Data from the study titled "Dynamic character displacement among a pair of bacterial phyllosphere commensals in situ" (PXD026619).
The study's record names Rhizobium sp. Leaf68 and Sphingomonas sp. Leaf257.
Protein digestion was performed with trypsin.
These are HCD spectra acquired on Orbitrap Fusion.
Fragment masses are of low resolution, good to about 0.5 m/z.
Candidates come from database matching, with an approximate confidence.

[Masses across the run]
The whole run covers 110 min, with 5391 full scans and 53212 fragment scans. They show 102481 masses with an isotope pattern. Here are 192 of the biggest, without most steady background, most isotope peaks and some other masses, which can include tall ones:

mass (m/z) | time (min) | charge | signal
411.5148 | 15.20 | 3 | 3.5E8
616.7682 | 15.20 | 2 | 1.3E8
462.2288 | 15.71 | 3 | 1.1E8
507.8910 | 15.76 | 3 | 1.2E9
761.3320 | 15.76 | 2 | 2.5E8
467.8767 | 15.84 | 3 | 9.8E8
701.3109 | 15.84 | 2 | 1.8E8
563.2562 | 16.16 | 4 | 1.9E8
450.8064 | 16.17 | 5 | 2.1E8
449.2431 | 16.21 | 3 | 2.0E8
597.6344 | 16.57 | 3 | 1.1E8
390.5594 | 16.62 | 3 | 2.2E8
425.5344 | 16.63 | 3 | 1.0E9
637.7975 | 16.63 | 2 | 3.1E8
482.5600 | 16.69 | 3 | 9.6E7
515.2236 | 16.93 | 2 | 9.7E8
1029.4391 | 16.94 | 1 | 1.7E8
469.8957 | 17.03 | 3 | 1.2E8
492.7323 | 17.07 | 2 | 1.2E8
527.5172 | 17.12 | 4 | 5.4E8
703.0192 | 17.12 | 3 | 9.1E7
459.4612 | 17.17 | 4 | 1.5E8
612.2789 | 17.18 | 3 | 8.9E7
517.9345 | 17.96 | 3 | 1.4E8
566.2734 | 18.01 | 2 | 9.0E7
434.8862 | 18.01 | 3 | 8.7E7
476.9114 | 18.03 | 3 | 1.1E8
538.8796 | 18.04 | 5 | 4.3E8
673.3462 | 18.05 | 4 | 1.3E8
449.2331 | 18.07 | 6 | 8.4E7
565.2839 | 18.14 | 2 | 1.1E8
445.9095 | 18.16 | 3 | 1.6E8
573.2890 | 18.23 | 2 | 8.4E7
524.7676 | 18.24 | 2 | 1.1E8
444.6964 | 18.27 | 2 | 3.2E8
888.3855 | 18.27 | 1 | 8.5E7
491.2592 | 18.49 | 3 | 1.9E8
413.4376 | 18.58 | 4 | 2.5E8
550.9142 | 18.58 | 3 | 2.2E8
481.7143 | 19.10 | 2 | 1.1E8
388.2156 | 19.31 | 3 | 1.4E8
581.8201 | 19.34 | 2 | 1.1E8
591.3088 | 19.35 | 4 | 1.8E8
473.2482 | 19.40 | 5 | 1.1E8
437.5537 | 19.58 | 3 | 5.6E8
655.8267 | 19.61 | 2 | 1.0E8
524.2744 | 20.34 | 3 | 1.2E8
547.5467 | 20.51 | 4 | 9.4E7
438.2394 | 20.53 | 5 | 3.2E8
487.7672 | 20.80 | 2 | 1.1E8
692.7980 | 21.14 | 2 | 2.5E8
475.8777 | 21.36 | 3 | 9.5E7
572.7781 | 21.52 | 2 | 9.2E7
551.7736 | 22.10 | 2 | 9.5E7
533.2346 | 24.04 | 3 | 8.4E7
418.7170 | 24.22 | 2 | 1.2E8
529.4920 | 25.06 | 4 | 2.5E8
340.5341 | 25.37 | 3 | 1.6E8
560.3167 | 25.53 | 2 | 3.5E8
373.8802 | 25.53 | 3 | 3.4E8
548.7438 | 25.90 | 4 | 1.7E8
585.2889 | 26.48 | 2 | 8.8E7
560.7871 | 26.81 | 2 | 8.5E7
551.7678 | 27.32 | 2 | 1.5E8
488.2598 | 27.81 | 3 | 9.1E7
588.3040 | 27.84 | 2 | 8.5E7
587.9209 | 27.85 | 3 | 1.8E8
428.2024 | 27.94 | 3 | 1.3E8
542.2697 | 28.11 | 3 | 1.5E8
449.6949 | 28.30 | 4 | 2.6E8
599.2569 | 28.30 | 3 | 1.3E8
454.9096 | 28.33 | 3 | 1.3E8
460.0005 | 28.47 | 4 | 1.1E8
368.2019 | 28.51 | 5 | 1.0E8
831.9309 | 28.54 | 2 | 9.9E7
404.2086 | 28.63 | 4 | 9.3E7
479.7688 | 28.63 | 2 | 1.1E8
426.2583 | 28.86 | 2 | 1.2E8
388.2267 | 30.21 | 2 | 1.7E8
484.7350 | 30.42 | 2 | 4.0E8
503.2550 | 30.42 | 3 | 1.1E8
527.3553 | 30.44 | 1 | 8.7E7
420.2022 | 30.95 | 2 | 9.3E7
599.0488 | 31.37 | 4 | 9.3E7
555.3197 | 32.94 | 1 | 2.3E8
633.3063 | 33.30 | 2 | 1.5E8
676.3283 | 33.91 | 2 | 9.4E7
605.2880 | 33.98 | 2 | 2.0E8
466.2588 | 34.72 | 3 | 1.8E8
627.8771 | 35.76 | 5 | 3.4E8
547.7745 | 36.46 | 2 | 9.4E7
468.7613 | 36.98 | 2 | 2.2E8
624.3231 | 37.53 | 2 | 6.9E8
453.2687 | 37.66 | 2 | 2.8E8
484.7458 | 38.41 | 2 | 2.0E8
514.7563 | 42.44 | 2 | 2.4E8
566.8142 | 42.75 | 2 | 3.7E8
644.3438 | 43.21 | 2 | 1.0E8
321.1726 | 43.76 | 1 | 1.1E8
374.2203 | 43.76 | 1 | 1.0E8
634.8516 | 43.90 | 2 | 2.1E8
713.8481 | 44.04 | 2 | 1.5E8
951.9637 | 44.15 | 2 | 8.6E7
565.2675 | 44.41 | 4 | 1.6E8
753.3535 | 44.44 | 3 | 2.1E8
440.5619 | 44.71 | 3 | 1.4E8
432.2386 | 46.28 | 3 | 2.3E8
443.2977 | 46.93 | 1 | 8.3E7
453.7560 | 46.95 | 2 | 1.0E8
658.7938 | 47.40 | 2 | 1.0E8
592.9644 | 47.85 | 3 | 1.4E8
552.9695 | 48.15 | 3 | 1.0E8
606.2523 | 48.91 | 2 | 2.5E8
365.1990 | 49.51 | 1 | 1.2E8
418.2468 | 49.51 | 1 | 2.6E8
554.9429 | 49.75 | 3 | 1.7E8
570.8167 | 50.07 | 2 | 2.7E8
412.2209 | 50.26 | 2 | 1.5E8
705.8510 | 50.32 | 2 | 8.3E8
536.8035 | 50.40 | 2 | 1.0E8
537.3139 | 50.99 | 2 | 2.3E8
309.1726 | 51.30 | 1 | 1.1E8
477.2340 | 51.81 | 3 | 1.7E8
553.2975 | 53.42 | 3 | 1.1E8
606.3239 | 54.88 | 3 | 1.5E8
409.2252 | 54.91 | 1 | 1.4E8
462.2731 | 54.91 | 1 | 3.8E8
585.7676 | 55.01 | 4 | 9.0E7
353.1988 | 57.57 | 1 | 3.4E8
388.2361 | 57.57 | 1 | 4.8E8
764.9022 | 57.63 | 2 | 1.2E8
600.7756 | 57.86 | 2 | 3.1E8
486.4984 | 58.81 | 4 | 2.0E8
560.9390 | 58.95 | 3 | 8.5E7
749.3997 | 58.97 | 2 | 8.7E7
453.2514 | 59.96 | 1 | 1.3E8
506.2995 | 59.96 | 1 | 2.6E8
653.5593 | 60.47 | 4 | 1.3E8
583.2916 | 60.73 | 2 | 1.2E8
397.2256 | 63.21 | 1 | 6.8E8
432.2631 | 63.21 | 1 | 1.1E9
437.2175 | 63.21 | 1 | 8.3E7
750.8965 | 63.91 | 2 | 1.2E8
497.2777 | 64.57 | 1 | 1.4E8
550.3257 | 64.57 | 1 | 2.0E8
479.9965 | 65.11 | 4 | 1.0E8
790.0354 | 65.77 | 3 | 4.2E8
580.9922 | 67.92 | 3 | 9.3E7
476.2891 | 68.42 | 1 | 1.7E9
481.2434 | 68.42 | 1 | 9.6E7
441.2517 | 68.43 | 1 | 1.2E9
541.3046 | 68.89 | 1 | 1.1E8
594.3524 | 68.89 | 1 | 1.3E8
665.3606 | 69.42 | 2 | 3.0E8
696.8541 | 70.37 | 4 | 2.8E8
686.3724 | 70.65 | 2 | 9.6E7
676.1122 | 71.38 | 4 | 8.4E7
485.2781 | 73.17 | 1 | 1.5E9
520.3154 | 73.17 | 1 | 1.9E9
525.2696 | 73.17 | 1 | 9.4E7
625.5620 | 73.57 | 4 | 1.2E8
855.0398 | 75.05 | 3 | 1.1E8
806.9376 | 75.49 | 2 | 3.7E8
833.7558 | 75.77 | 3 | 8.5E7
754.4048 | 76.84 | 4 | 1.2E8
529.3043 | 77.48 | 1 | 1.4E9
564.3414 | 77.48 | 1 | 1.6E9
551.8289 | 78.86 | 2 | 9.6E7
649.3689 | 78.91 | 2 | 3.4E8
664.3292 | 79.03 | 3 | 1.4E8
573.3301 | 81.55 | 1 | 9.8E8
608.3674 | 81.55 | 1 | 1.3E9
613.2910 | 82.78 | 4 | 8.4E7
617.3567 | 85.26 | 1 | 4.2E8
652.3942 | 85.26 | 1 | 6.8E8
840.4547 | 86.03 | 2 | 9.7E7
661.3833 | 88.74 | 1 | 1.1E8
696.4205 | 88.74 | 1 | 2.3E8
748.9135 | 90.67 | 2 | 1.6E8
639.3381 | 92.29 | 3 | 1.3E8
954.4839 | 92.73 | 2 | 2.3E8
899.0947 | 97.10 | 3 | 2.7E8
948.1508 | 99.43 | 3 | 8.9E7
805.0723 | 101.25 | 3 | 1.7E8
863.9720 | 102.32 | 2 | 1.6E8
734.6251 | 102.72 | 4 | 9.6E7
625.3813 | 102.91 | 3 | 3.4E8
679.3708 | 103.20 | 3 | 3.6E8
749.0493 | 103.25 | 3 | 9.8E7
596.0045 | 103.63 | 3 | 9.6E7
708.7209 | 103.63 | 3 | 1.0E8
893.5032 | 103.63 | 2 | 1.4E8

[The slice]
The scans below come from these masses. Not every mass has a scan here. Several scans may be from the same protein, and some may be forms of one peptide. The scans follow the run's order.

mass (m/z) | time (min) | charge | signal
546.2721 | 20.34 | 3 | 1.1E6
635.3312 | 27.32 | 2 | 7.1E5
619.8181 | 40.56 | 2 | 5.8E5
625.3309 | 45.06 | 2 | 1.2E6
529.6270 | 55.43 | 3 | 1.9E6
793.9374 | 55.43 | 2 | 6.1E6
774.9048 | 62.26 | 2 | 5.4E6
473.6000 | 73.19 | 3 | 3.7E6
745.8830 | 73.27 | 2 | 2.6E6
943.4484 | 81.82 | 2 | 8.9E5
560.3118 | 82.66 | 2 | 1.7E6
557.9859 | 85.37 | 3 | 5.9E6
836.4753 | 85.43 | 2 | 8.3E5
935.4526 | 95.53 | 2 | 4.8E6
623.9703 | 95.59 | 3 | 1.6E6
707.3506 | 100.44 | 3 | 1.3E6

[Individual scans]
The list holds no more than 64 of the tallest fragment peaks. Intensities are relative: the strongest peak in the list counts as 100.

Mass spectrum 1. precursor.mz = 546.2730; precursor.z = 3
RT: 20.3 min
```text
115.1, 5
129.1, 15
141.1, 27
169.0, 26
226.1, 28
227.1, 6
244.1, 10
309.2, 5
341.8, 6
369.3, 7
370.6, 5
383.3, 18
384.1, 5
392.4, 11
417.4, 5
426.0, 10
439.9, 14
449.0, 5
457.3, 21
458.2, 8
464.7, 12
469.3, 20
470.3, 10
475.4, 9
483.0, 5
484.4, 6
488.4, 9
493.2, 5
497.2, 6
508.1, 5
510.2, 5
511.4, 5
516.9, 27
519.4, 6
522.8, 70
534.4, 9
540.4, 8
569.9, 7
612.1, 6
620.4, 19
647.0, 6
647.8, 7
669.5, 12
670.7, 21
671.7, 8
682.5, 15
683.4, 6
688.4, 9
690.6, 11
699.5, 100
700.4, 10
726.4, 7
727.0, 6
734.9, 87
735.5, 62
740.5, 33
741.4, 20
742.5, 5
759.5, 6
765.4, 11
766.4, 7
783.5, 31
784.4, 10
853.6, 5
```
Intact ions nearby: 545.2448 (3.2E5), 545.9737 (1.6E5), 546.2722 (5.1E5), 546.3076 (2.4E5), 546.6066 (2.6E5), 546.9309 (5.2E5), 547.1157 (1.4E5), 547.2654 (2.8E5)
Fragment ions: none
Rank 1: no confident match

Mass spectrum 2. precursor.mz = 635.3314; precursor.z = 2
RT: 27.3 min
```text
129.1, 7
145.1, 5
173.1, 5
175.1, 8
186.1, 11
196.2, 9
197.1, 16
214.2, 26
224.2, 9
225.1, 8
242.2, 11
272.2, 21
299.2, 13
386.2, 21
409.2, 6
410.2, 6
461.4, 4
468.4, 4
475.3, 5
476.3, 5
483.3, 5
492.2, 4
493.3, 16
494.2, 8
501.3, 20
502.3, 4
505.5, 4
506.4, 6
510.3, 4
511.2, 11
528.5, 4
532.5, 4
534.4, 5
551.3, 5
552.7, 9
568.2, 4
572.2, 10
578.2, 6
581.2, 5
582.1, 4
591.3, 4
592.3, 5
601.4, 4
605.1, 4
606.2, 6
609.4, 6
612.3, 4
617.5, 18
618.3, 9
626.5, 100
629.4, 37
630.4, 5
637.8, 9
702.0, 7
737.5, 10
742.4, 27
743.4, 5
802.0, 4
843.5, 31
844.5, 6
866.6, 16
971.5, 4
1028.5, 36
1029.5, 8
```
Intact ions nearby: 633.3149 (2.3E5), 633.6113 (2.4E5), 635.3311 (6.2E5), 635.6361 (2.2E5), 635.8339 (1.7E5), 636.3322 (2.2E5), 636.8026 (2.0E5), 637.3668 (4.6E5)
Fragment ions: 175.1 = y1, 214.2 = a2, 224.2 = b2-H2O, 242.2 = b2, 272.2 = y2, 299.2 = b3, 386.2 = y3, 409.2 = b4-H2O, 483.3 = y4-H2O, 501.3 = y4, 502.3 = y4 isotope, 510.3 = b5-H2O, 511.2 = b5-NH3, 612.3 = y5-NH3, 626.5 = p-H2O++, 629.4 = y5, 630.4 = y5 isotope, 742.4 = y6, 743.4 = y6 isotope, 843.5 = y7, 844.5 = y7 isotope, 971.5 = y8, 1028.5 = y9, 1029.5 = y9 isotope
Rank 1: QLGQTLQDNPR
Reliability: 99%
Source protein: DUF445 domain-containing protein (N4G62_02715, A0ABU5LLX1, Sphingomonas sanguinis)

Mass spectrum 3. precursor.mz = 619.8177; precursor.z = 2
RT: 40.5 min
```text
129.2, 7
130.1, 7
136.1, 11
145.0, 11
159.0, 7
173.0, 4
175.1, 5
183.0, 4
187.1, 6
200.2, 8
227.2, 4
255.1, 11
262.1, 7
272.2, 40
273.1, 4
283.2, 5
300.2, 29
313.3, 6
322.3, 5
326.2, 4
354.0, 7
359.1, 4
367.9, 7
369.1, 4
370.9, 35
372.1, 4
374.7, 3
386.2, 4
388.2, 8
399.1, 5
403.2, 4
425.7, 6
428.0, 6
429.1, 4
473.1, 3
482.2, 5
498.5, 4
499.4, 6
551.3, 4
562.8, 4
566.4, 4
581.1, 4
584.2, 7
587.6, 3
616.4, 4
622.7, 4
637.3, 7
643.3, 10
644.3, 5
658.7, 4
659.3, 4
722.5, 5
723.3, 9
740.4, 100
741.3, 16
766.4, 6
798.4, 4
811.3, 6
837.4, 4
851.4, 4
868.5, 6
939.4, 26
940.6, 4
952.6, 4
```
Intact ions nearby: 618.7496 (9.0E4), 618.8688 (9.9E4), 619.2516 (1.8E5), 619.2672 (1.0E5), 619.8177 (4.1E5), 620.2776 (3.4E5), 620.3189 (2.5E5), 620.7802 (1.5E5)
Fragment ions: 175.1 = y1, 272.2 = a2, 300.2 = b2, 370.9 = y7++, 482.2 = b4-NH3, 643.3 = y6, 644.3 = y6 isotope, 723.3 = y7-NH3, 740.4 = y7, 741.3 = y7 isotope, 851.4 = y8-NH3, 868.5 = y8, 939.4 = y9, 940.6 = y9 isotope
Rank 1: WLAQPPQEGGR
Reliability: 99%
Source protein: DUF445 domain-containing protein (N4G62_02715, A0ABU5LLX1, Sphingomonas sanguinis)

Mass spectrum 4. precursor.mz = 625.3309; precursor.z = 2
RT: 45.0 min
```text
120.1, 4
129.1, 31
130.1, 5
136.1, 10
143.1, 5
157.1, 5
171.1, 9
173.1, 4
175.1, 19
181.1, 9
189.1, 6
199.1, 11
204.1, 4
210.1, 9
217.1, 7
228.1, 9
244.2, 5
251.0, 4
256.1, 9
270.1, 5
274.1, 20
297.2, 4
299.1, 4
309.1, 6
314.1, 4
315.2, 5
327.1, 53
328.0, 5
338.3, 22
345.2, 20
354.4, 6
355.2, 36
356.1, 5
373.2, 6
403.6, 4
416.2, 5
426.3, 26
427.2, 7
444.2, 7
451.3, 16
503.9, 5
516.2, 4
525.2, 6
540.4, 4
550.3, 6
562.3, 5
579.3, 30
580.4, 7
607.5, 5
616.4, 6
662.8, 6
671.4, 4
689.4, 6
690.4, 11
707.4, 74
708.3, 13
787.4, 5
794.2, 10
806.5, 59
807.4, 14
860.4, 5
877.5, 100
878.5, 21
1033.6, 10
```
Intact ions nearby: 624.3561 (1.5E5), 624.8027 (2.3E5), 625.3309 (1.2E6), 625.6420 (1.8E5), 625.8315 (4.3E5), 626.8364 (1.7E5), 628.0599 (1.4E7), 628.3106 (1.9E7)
Fragment ions: 136.1 = imm(Y), 157.1 = y1-H2O, 175.1 = y1, 189.1 = a2, 199.1 = b2-H2O, 217.1 = b2, 256.1 = b3-H2O, 274.1 = b3, 338.3 = y2, 345.2 = a4, 354.4 = y5++, 355.2 = b4-H2O, 373.2 = b4, 416.2 = a5, 426.3 = b5-H2O, 427.2 = b5-H2O isotope, 444.2 = b5, 451.3 = y3, 525.2 = b6-H2O, 562.3 = y4-NH3, 579.3 = y4, 580.4 = y4 isotope, 616.4 = p-H2O++, 671.4 = b7, 689.4 = y5-H2O, 690.4 = y5-NH3, 707.4 = y5, 708.3 = y5 isotope, 806.5 = y6, 807.4 = y6 isotope, 860.4 = y7-NH3, 877.5 = y7, 878.5 = y7 isotope, 1033.6 = y9
Rank 1: ESGVAVQQLYR
Reliability: 99%
Source protein: TetR/AcrR family transcriptional regulator (N4G62_03720, A0ABU5LMI7, Sphingomonas sanguinis)

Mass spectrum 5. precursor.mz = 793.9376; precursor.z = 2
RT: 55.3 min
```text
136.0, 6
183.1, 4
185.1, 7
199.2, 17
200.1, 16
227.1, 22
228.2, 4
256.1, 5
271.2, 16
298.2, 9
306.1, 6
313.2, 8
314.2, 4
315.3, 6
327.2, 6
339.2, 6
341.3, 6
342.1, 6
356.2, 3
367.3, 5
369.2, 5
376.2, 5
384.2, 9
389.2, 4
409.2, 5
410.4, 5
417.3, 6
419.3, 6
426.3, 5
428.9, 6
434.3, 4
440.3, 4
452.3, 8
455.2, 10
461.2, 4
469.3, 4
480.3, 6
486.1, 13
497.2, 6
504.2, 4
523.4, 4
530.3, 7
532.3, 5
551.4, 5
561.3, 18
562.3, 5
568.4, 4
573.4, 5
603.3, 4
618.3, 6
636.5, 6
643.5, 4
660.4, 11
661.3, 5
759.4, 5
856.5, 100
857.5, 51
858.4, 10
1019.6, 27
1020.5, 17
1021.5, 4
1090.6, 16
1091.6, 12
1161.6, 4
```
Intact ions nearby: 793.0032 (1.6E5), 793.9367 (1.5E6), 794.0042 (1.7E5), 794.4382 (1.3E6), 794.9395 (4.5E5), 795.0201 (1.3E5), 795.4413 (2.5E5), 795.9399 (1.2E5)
Fragment ions: 136.0 = imm(Y), 199.2 = a2, 227.1 = b2, 271.2 = y2-H2O, 298.2 = b3, 376.2 = y3, 409.2 = b4-NH3, 426.3 = b4, 428.9 = y8++, 469.3 = a5, 480.3 = b5-NH3, 497.2 = b5, 504.2 = y4, 551.4 = b6-NH3, 561.3 = y5, 562.3 = y5 isotope, 568.4 = b6, 660.4 = y6, 661.3 = y6 isotope, 759.4 = y7, 856.5 = y8, 857.5 = y8 isotope, 1019.6 = y9, 1020.5 = y9 isotope, 1090.6 = y10, 1091.6 = y10 isotope, 1161.6 = y11
Rank 1: LLAQAAYPVVGQSNR
Reliability: 99%
Source protein: Glucan biosynthesis protein (N4G62_16915, A0ABU5LUW4, Sphingomonas sanguinis)

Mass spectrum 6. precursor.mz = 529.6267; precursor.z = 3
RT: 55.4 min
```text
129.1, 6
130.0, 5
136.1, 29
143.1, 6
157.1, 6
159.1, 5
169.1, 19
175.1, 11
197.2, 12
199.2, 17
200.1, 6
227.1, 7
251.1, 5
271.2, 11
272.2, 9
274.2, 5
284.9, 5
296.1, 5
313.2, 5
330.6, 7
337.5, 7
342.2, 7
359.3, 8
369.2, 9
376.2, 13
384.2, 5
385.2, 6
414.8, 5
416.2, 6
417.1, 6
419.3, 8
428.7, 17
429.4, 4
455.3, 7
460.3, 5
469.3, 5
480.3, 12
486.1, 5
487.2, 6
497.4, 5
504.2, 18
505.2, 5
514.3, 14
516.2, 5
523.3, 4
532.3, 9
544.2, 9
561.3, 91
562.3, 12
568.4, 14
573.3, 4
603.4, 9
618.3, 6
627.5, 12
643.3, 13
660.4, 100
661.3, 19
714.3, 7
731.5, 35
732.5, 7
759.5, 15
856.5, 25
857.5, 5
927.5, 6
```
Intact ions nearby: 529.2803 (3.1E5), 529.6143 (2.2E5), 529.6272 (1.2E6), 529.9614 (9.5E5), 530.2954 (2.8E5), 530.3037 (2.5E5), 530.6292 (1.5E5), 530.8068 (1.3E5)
Same neutral mass as scan 5, in a different charge state and at about the same time. Shared peaks include that scan's b6, y3, y4, y5, y6, y7, y8 and y8++.
Fragment ions: 136.1 = imm(Y), 175.1 = y1, 199.2 = a2, 227.1 = b2, 271.2 = y2-H2O, 330.6 = y6++, 359.3 = y3-NH3, 376.2 = y3, 414.8 = b8++, 428.7 = y8++, 455.3 = b9-H2O++, 480.3 = b5-NH3, 487.2 = y4-NH3, 497.4 = b5, 504.2 = y4, 505.2 = y4 isotope, 544.2 = y5-NH3, 561.3 = y5, 562.3 = y5 isotope, 568.4 = b6, 643.3 = y6-NH3, 660.4 = y6, 661.3 = y6 isotope, 731.5 = b7, 732.5 = b7 isotope, 759.5 = y7, 856.5 = y8, 857.5 = y8 isotope, 927.5 = b9
Rank 1: LLAQAAYPVVGQSNR
Reliability: 99%
Source protein: Glucan biosynthesis protein (N4G62_16915, A0ABU5LUW4, Sphingomonas sanguinis)

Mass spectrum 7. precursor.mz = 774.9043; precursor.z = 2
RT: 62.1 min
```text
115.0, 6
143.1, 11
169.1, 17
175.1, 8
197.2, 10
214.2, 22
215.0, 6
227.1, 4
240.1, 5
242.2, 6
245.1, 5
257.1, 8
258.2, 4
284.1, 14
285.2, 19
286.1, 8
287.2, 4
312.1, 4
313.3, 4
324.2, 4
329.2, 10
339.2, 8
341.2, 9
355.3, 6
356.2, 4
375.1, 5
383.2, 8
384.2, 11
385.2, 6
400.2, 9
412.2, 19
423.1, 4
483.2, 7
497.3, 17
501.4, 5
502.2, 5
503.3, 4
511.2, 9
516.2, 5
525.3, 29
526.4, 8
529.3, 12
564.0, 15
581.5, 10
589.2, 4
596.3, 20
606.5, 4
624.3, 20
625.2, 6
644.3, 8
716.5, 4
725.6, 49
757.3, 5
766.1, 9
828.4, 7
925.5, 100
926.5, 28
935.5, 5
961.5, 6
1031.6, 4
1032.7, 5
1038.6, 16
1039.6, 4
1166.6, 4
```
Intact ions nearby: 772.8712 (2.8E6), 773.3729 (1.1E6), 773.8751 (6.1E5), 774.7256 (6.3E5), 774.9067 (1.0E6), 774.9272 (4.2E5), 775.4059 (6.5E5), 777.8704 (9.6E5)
Fragment ions: 169.1 = a2, 175.1 = y1, 197.2 = b2, 214.2 = y2-H2O, 312.1 = y3-NH3, 329.2 = y3, 355.3 = a4, 383.2 = b4, 400.2 = y4, 412.2 = a5, 483.2 = a6, 511.2 = b6, 529.3 = y5, 596.3 = a7, 624.3 = b7, 625.2 = b7 isotope, 644.3 = y6, 725.6 = y15++, 757.3 = y7, 766.1 = p-H2O++, 828.4 = y8, 925.5 = y9, 926.5 = y9 isotope, 1038.6 = y10, 1039.6 = y10 isotope, 1166.6 = y12
Rank 1: VPGEGALPALDEAPGR
Reliability: 99%
Source protein: Class I poly(R)-hydroxyalkanoic acid synthase (phaC, A0ABU5LR16, Sphingomonas sanguinis)

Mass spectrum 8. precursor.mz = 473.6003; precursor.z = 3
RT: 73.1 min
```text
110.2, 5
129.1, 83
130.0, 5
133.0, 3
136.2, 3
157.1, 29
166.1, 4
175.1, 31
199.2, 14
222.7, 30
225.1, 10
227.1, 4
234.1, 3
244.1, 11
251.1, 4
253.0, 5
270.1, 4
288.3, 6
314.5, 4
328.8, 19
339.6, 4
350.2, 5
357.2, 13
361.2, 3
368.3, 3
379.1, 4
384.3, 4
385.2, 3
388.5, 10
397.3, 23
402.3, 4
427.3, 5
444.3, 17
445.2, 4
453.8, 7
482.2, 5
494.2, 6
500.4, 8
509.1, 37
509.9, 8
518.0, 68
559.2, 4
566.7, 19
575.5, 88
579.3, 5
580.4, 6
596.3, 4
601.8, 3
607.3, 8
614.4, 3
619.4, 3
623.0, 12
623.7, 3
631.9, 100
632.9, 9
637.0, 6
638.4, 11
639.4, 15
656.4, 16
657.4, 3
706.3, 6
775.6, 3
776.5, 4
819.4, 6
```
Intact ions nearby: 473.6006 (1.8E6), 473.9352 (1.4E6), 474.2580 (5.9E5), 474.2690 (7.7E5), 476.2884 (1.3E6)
Fragment ions: 129.1 = a1, 157.1 = y1-H2O, 175.1 = y1, 222.7 = y3++, 357.2 = y6++, 427.3 = y3-NH3, 444.3 = y3, 445.2 = y3 isotope, 559.2 = b5, 580.4 = y5-H2O, 623.0 = b11++ or y11-H2O++, 631.9 = y11++, 706.3 = b6
Rank 1: RTTISFDPGLRR
Reliability: 98%
Source protein: Uncharacterized protein (BA011_27690, A0A1B1CIH8, Rhizobium leguminosarum)

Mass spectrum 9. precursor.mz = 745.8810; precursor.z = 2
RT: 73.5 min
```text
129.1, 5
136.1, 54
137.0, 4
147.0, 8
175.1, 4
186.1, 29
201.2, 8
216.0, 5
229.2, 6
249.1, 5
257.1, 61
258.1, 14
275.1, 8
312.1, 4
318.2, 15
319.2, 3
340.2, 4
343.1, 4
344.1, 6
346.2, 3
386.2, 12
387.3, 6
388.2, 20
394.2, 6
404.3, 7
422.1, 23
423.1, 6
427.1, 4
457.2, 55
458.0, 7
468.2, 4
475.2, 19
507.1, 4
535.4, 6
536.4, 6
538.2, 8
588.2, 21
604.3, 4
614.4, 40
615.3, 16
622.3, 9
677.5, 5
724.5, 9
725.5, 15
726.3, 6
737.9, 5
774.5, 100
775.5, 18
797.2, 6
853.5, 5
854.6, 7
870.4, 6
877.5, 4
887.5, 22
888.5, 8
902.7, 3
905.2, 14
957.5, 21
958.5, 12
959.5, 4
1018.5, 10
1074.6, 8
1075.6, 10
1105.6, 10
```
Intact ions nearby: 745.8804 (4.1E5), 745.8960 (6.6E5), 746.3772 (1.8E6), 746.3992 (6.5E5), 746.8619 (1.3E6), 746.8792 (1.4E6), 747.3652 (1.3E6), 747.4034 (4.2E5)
Fragment ions: none
Rank 1: unidentified

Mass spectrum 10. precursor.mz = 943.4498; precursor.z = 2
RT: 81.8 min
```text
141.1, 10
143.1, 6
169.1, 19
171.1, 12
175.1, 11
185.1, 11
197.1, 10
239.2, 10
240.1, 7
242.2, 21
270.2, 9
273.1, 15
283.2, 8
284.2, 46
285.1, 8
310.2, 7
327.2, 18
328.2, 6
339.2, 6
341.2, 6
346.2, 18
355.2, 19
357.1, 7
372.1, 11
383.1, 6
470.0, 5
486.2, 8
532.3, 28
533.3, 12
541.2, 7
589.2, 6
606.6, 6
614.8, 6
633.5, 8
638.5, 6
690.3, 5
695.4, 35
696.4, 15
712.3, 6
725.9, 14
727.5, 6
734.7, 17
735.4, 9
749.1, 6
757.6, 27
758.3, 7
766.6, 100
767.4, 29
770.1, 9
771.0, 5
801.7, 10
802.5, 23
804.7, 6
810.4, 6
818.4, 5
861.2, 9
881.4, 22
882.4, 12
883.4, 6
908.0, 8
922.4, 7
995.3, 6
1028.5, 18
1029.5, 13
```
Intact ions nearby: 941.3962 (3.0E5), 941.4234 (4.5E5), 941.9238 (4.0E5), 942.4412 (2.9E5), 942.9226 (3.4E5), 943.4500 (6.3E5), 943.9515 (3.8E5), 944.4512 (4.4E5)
Fragment ions: 143.1 = a2, 171.1 = b2, 175.1 = y1, 284.2 = b3, 327.2 = a4, 346.2 = y3, 355.2 = b4, 532.3 = y5, 533.3 = y5 isotope, 695.4 = y6, 696.4 = y6 isotope, 766.6 = y13++, 881.4 = y7, 882.4 = y7 isotope, 1028.5 = y8, 1029.5 = y8 isotope
Rank 1: LGIAPATSM(ox)FWYGEGNR
Reliability: 99%
Source protein: Glucan biosynthesis protein (N4G62_16915, A0ABU5LUW4, Sphingomonas sanguinis)

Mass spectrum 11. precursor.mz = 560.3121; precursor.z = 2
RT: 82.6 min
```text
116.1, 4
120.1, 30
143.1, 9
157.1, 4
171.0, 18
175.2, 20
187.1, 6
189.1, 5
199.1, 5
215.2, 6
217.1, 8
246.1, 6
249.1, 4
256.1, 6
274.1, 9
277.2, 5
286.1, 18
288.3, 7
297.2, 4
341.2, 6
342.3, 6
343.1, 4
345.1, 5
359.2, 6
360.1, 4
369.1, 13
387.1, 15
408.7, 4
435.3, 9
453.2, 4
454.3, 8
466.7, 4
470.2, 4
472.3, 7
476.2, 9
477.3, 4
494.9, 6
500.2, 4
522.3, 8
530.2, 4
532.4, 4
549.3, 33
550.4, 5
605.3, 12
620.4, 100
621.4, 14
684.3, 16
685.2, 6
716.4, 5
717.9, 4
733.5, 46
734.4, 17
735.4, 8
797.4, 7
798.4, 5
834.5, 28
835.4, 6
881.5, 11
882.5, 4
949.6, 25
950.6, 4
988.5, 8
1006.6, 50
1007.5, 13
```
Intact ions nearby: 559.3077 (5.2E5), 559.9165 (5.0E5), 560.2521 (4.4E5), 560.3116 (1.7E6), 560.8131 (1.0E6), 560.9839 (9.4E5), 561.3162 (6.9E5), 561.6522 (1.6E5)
Fragment ions: 120.1 = imm(F), 143.1 = a2, 157.1 = y1-H2O, 171.0 = b2, 175.2 = y1, 286.1 = b3, 288.3 = y2, 359.2 = a4, 369.1 = b4-H2O, 387.1 = b4, 435.3 = y3, 472.3 = a5, 500.2 = b5, 532.4 = y4-NH3, 549.3 = y4, 550.4 = y4 isotope, 620.4 = y5, 621.4 = y5 isotope, 716.4 = y6-NH3, 733.5 = y6, 734.4 = y6 isotope, 834.5 = y7, 835.4 = y7 isotope, 949.6 = y8, 950.6 = y8 isotope, 988.5 = y9-H2O, 1006.6 = y9, 1007.5 = y9 isotope
Rank 1: IGDTLANFLR
Reliability: 99%
Source protein: DUF445 domain-containing protein (N4G62_02715, A0ABU5LLX1, Sphingomonas sanguinis)

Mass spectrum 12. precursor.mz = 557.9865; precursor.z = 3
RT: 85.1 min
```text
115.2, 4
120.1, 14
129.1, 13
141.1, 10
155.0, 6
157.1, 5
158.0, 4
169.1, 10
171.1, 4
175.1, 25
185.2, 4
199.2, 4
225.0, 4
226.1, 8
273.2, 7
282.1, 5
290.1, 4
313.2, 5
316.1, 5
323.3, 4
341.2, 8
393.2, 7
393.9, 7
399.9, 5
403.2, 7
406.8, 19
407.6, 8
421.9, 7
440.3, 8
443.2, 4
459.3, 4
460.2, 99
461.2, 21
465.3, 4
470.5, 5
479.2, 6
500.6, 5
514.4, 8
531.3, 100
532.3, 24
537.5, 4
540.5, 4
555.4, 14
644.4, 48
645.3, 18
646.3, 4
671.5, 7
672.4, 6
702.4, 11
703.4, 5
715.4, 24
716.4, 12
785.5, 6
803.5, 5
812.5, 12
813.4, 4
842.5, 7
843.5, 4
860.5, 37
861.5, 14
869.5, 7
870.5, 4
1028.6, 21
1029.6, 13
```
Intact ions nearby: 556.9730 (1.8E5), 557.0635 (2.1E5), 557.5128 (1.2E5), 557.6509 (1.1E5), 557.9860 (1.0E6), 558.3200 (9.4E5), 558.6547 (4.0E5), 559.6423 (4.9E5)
Fragment ions: 120.1 = imm(F), 157.1 = y1-H2O, 171.1 = b3++, 175.1 = y1, 290.1 = y2, 313.2 = a3, 323.3 = b3-H2O, 341.2 = b3, 403.2 = y3, 406.8 = y8++, 440.3 = b4, 443.2 = y4-NH3, 460.2 = y4, 461.2 = y4 isotope, 479.2 = b9++, 531.3 = y5, 532.3 = y5 isotope, 555.4 = b5, 644.4 = y6, 645.3 = y6 isotope, 702.4 = b6, 703.4 = b6 isotope, 715.4 = y7, 716.4 = y7 isotope, 785.5 = b7-H2O, 803.5 = b7, 812.5 = y8, 813.4 = y8 isotope, 842.5 = b8-H2O, 860.5 = b8, 861.5 = b8 isotope, 869.5 = y9, 870.5 = y9 isotope, 1028.6 = b10, 1029.6 = b10 isotope
Rank 1: KLVVDFTGPALAGLDR
Reliability: 99%
Source protein: Glucan biosynthesis protein (N4G62_16915, A0ABU5LUW4, Sphingomonas sanguinis)

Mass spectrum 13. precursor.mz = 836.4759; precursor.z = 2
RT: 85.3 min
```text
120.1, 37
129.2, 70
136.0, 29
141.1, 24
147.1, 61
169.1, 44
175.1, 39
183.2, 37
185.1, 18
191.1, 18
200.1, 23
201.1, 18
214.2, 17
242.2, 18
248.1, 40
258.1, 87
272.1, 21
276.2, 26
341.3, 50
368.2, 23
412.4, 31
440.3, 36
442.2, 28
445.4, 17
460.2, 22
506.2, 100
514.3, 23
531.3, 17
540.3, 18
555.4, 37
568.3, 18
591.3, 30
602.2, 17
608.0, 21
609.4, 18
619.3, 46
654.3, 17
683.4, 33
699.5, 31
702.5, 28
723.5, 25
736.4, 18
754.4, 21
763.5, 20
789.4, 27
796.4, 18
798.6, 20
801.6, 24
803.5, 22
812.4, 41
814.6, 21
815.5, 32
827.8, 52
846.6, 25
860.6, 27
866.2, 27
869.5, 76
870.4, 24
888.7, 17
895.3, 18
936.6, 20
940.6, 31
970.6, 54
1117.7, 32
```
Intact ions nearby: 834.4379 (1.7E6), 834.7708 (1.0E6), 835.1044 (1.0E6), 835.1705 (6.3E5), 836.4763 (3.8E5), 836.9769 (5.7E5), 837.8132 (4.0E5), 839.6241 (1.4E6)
Same neutral mass as scan 12, at another charge and at about the same time. The peaks in common include that scan's b6, b7, b8, y1, y4, y5, y8 and y9.
Fragment ions: 120.1 = imm(F), 175.1 = y1, 214.2 = a2, 242.2 = b2, 341.3 = b3, 412.4 = a4, 440.3 = b4, 460.2 = y4, 514.3 = y5-NH3, 531.3 = y5, 555.4 = b5, 702.5 = b6, 803.5 = b7, 812.4 = y8, 827.8 = p-H2O++, 860.6 = b8, 869.5 = y9, 870.4 = y9 isotope, 970.6 = y10, 1117.7 = y11
Rank 1: KLVVDFTGPALAGLDR
Reliability: 99%
Source protein: Glucan biosynthesis protein (N4G62_16915, A0ABU5LUW4, Sphingomonas sanguinis)

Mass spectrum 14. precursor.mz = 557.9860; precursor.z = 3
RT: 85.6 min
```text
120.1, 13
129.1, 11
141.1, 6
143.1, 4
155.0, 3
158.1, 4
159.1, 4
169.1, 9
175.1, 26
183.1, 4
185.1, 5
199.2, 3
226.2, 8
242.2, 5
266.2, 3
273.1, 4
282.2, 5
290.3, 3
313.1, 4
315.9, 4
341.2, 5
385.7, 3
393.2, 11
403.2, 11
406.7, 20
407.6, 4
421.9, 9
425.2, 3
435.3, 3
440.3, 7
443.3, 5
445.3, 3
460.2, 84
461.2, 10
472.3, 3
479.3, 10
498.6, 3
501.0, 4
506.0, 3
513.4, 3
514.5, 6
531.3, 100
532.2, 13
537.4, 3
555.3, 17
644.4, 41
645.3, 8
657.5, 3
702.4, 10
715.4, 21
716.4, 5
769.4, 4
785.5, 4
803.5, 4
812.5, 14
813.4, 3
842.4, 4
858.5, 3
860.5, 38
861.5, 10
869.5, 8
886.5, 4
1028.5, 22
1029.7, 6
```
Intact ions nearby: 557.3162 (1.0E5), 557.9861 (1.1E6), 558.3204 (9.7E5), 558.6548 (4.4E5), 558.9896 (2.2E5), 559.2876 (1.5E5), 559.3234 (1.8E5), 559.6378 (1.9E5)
The same neutral mass as scan 13, at another charge and at about the same time. Recurring here: that scan's b6, b7, b8, y1, y4, y5, y8 and y9.
Fragment ions: 120.1 = imm(F), 158.1 = y1-NH3, 175.1 = y1, 242.2 = b2, 266.2 = y5++, 273.1 = y2-NH3, 290.3 = y2, 341.2 = b3, 403.2 = y3, 406.7 = y8++, 421.9 = b8-H2O++, 435.3 = y9++, 440.3 = b4, 443.3 = y4-NH3, 460.2 = y4, 461.2 = y4 isotope, 479.3 = b9++, 531.3 = y5, 532.2 = y5 isotope, 537.4 = b5-H2O, 555.3 = b5, 644.4 = y6, 645.3 = y6 isotope, 702.4 = b6, 715.4 = y7, 716.4 = y7 isotope, 785.5 = b7-H2O, 803.5 = b7, 812.5 = y8, 813.4 = y8 isotope, 860.5 = b8, 861.5 = b8 isotope, 869.5 = y9, 1028.5 = b10, 1029.7 = b10 isotope
Rank 1: KLVVDFTGPALAGLDR
Reliability: 99%
Source protein: Glucan biosynthesis protein (N4G62_16915, A0ABU5LUW4, Sphingomonas sanguinis)

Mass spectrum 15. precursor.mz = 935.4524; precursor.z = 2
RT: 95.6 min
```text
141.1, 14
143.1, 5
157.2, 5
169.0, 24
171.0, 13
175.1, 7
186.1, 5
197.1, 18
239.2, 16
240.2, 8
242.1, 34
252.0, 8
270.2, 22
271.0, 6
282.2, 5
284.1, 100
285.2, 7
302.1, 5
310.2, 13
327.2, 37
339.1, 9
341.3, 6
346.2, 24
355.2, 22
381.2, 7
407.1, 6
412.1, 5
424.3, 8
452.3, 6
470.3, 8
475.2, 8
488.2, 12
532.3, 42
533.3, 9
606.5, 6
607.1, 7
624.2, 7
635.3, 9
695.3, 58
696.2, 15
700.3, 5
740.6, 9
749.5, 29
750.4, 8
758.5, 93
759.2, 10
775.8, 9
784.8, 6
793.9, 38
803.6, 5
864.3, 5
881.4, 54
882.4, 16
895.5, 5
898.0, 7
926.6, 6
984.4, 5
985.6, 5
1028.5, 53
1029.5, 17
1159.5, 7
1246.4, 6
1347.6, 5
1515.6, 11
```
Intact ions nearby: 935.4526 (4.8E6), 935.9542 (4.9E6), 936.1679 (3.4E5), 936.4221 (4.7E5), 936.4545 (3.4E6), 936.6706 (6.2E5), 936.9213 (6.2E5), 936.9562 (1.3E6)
Relative to scan 10, the neutral mass is about 15.99 Da lighter. Shared peaks include scan 10's b3, b4, y1, y3, y5, y6, y7 and y8. Shifted by that mass, divided by the ion's charge: that scan's y13++ to 758.5.
Fragment ions: 143.1 = a2, 157.2 = y1-H2O, 171.0 = b2, 175.1 = y1, 284.1 = b3, 327.2 = a4, 346.2 = y3, 355.2 = b4, 424.3 = a5, 452.3 = b5, 475.2 = y4, 532.3 = y5, 533.3 = y5 isotope, 606.5 = b7-H2O, 695.3 = y6, 696.2 = y6 isotope, 749.5 = y13-H2O++, 758.5 = y13++, 784.8 = y14-H2O++, 793.9 = y14++, 864.3 = y7-NH3, 881.4 = y7, 882.4 = y7 isotope, 926.6 = p-H2O++, 1028.5 = y8, 1029.5 = y8 isotope, 1159.5 = y9, 1246.4 = y10, 1347.6 = y11, 1515.6 = y13
Rank 1: LGIAPATSMFWYGEGNR
Reliability: 99%
Source protein: Glucan biosynthesis protein (N4G62_16915, A0ABU5LUW4, Sphingomonas sanguinis)

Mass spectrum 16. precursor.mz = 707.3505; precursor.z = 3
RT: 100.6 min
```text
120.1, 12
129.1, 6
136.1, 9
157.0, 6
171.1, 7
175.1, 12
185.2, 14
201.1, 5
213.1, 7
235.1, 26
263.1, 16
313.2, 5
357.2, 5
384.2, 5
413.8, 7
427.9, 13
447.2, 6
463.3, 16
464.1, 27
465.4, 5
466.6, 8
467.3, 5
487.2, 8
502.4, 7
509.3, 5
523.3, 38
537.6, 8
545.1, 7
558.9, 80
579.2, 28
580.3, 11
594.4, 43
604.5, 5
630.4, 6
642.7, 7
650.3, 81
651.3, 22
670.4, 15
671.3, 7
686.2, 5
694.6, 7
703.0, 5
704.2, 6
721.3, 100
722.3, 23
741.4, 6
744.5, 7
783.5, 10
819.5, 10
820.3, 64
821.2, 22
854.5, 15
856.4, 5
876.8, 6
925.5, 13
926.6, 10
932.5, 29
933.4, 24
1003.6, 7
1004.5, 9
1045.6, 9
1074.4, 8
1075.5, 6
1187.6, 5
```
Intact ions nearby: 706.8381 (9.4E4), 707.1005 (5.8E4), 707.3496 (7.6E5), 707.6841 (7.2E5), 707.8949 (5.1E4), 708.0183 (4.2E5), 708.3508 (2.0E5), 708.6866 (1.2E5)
Fragment ions: 120.1 = imm(F), 157.0 = y1-H2O, 175.1 = y1, 235.1 = a2, 263.1 = b2, 464.1 = y3, 523.3 = b9++, 558.9 = b10++ or y15+++, 579.2 = y4, 580.3 = y4 isotope, 594.4 = b11++, 650.3 = y5, 686.2 = b6-H2O, 721.3 = y6, 722.3 = y6 isotope, 820.3 = y7, 821.2 = y7 isotope, 932.5 = b8, 933.4 = y8, 1004.5 = y9, 1045.6 = b9, 1187.6 = b11
Rank 1: DFPSKEDIIAAIVAADC(cam)ER
Reliability: 99%
Source protein: TetR/AcrR family transcriptional regulator (N4G62_03720, A0ABU5LMI7, Sphingomonas sanguinis)

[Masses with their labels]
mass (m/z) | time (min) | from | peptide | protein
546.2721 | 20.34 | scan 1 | unknown | -
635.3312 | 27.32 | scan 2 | QLGQTLQDNPR | DUF445 domain-containing protein (A0ABU5LLX1)
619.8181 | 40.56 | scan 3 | WLAQPPQEGGR | DUF445 domain-containing protein (A0ABU5LLX1)
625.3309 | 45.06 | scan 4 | ESGVAVQQLYR | TetR/AcrR family transcriptional regulator (A0ABU5LMI7)
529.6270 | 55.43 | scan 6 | LLAQAAYPVVGQSNR | Glucan biosynthesis protein (A0ABU5LUW4)
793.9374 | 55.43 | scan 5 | LLAQAAYPVVGQSNR | Glucan biosynthesis protein (A0ABU5LUW4)
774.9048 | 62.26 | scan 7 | VPGEGALPALDEAPGR | phaC
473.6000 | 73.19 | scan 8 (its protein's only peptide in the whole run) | RTTISFDPGLRR | Uncharacterized protein (A0A1B1CIH8) (rests on one peptide)
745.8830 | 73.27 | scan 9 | unknown | -
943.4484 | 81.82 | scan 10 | LGIAPATSM(ox)FWYGEGNR | Glucan biosynthesis protein (A0ABU5LUW4)
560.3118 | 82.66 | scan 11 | IGDTLANFLR | DUF445 domain-containing protein (A0ABU5LLX1)
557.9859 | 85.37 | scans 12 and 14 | KLVVDFTGPALAGLDR | Glucan biosynthesis protein (A0ABU5LUW4)
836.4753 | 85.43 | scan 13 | KLVVDFTGPALAGLDR | Glucan biosynthesis protein (A0ABU5LUW4)
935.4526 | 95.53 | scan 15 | LGIAPATSMFWYGEGNR | Glucan biosynthesis protein (A0ABU5LUW4)
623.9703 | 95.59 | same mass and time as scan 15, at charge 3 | LGIAPATSMFWYGEGNR | Glucan biosynthesis protein (A0ABU5LUW4)
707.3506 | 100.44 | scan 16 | DFPSKEDIIAAIVAADC(cam)ER | TetR/AcrR family transcriptional regulator (A0ABU5LMI7)

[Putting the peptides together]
- Scans 2, 3 and 11: 3 peptides of DUF445 domain-containing protein (N4G62_02715, A0ABU5LLX1, Sphingomonas sanguinis). These scans cover residues 75-84, 109-119 and 314-324 of its 401 residues.
- Scans 4 and 16: 2 peptides of TetR/AcrR family transcriptional regulator (N4G62_03720, A0ABU5LMI7, Sphingomonas sanguinis). These scans cover residues 70-99 of its 224 residues.
- Scans 5, 6, 10, 12, 13, 14 and 15: 3 peptides of Glucan biosynthesis protein (N4G62_16915, A0ABU5LUW4, Sphingomonas sanguinis). These scans cover residues 247-263, 424-439 and 454-468 of its 507 residues.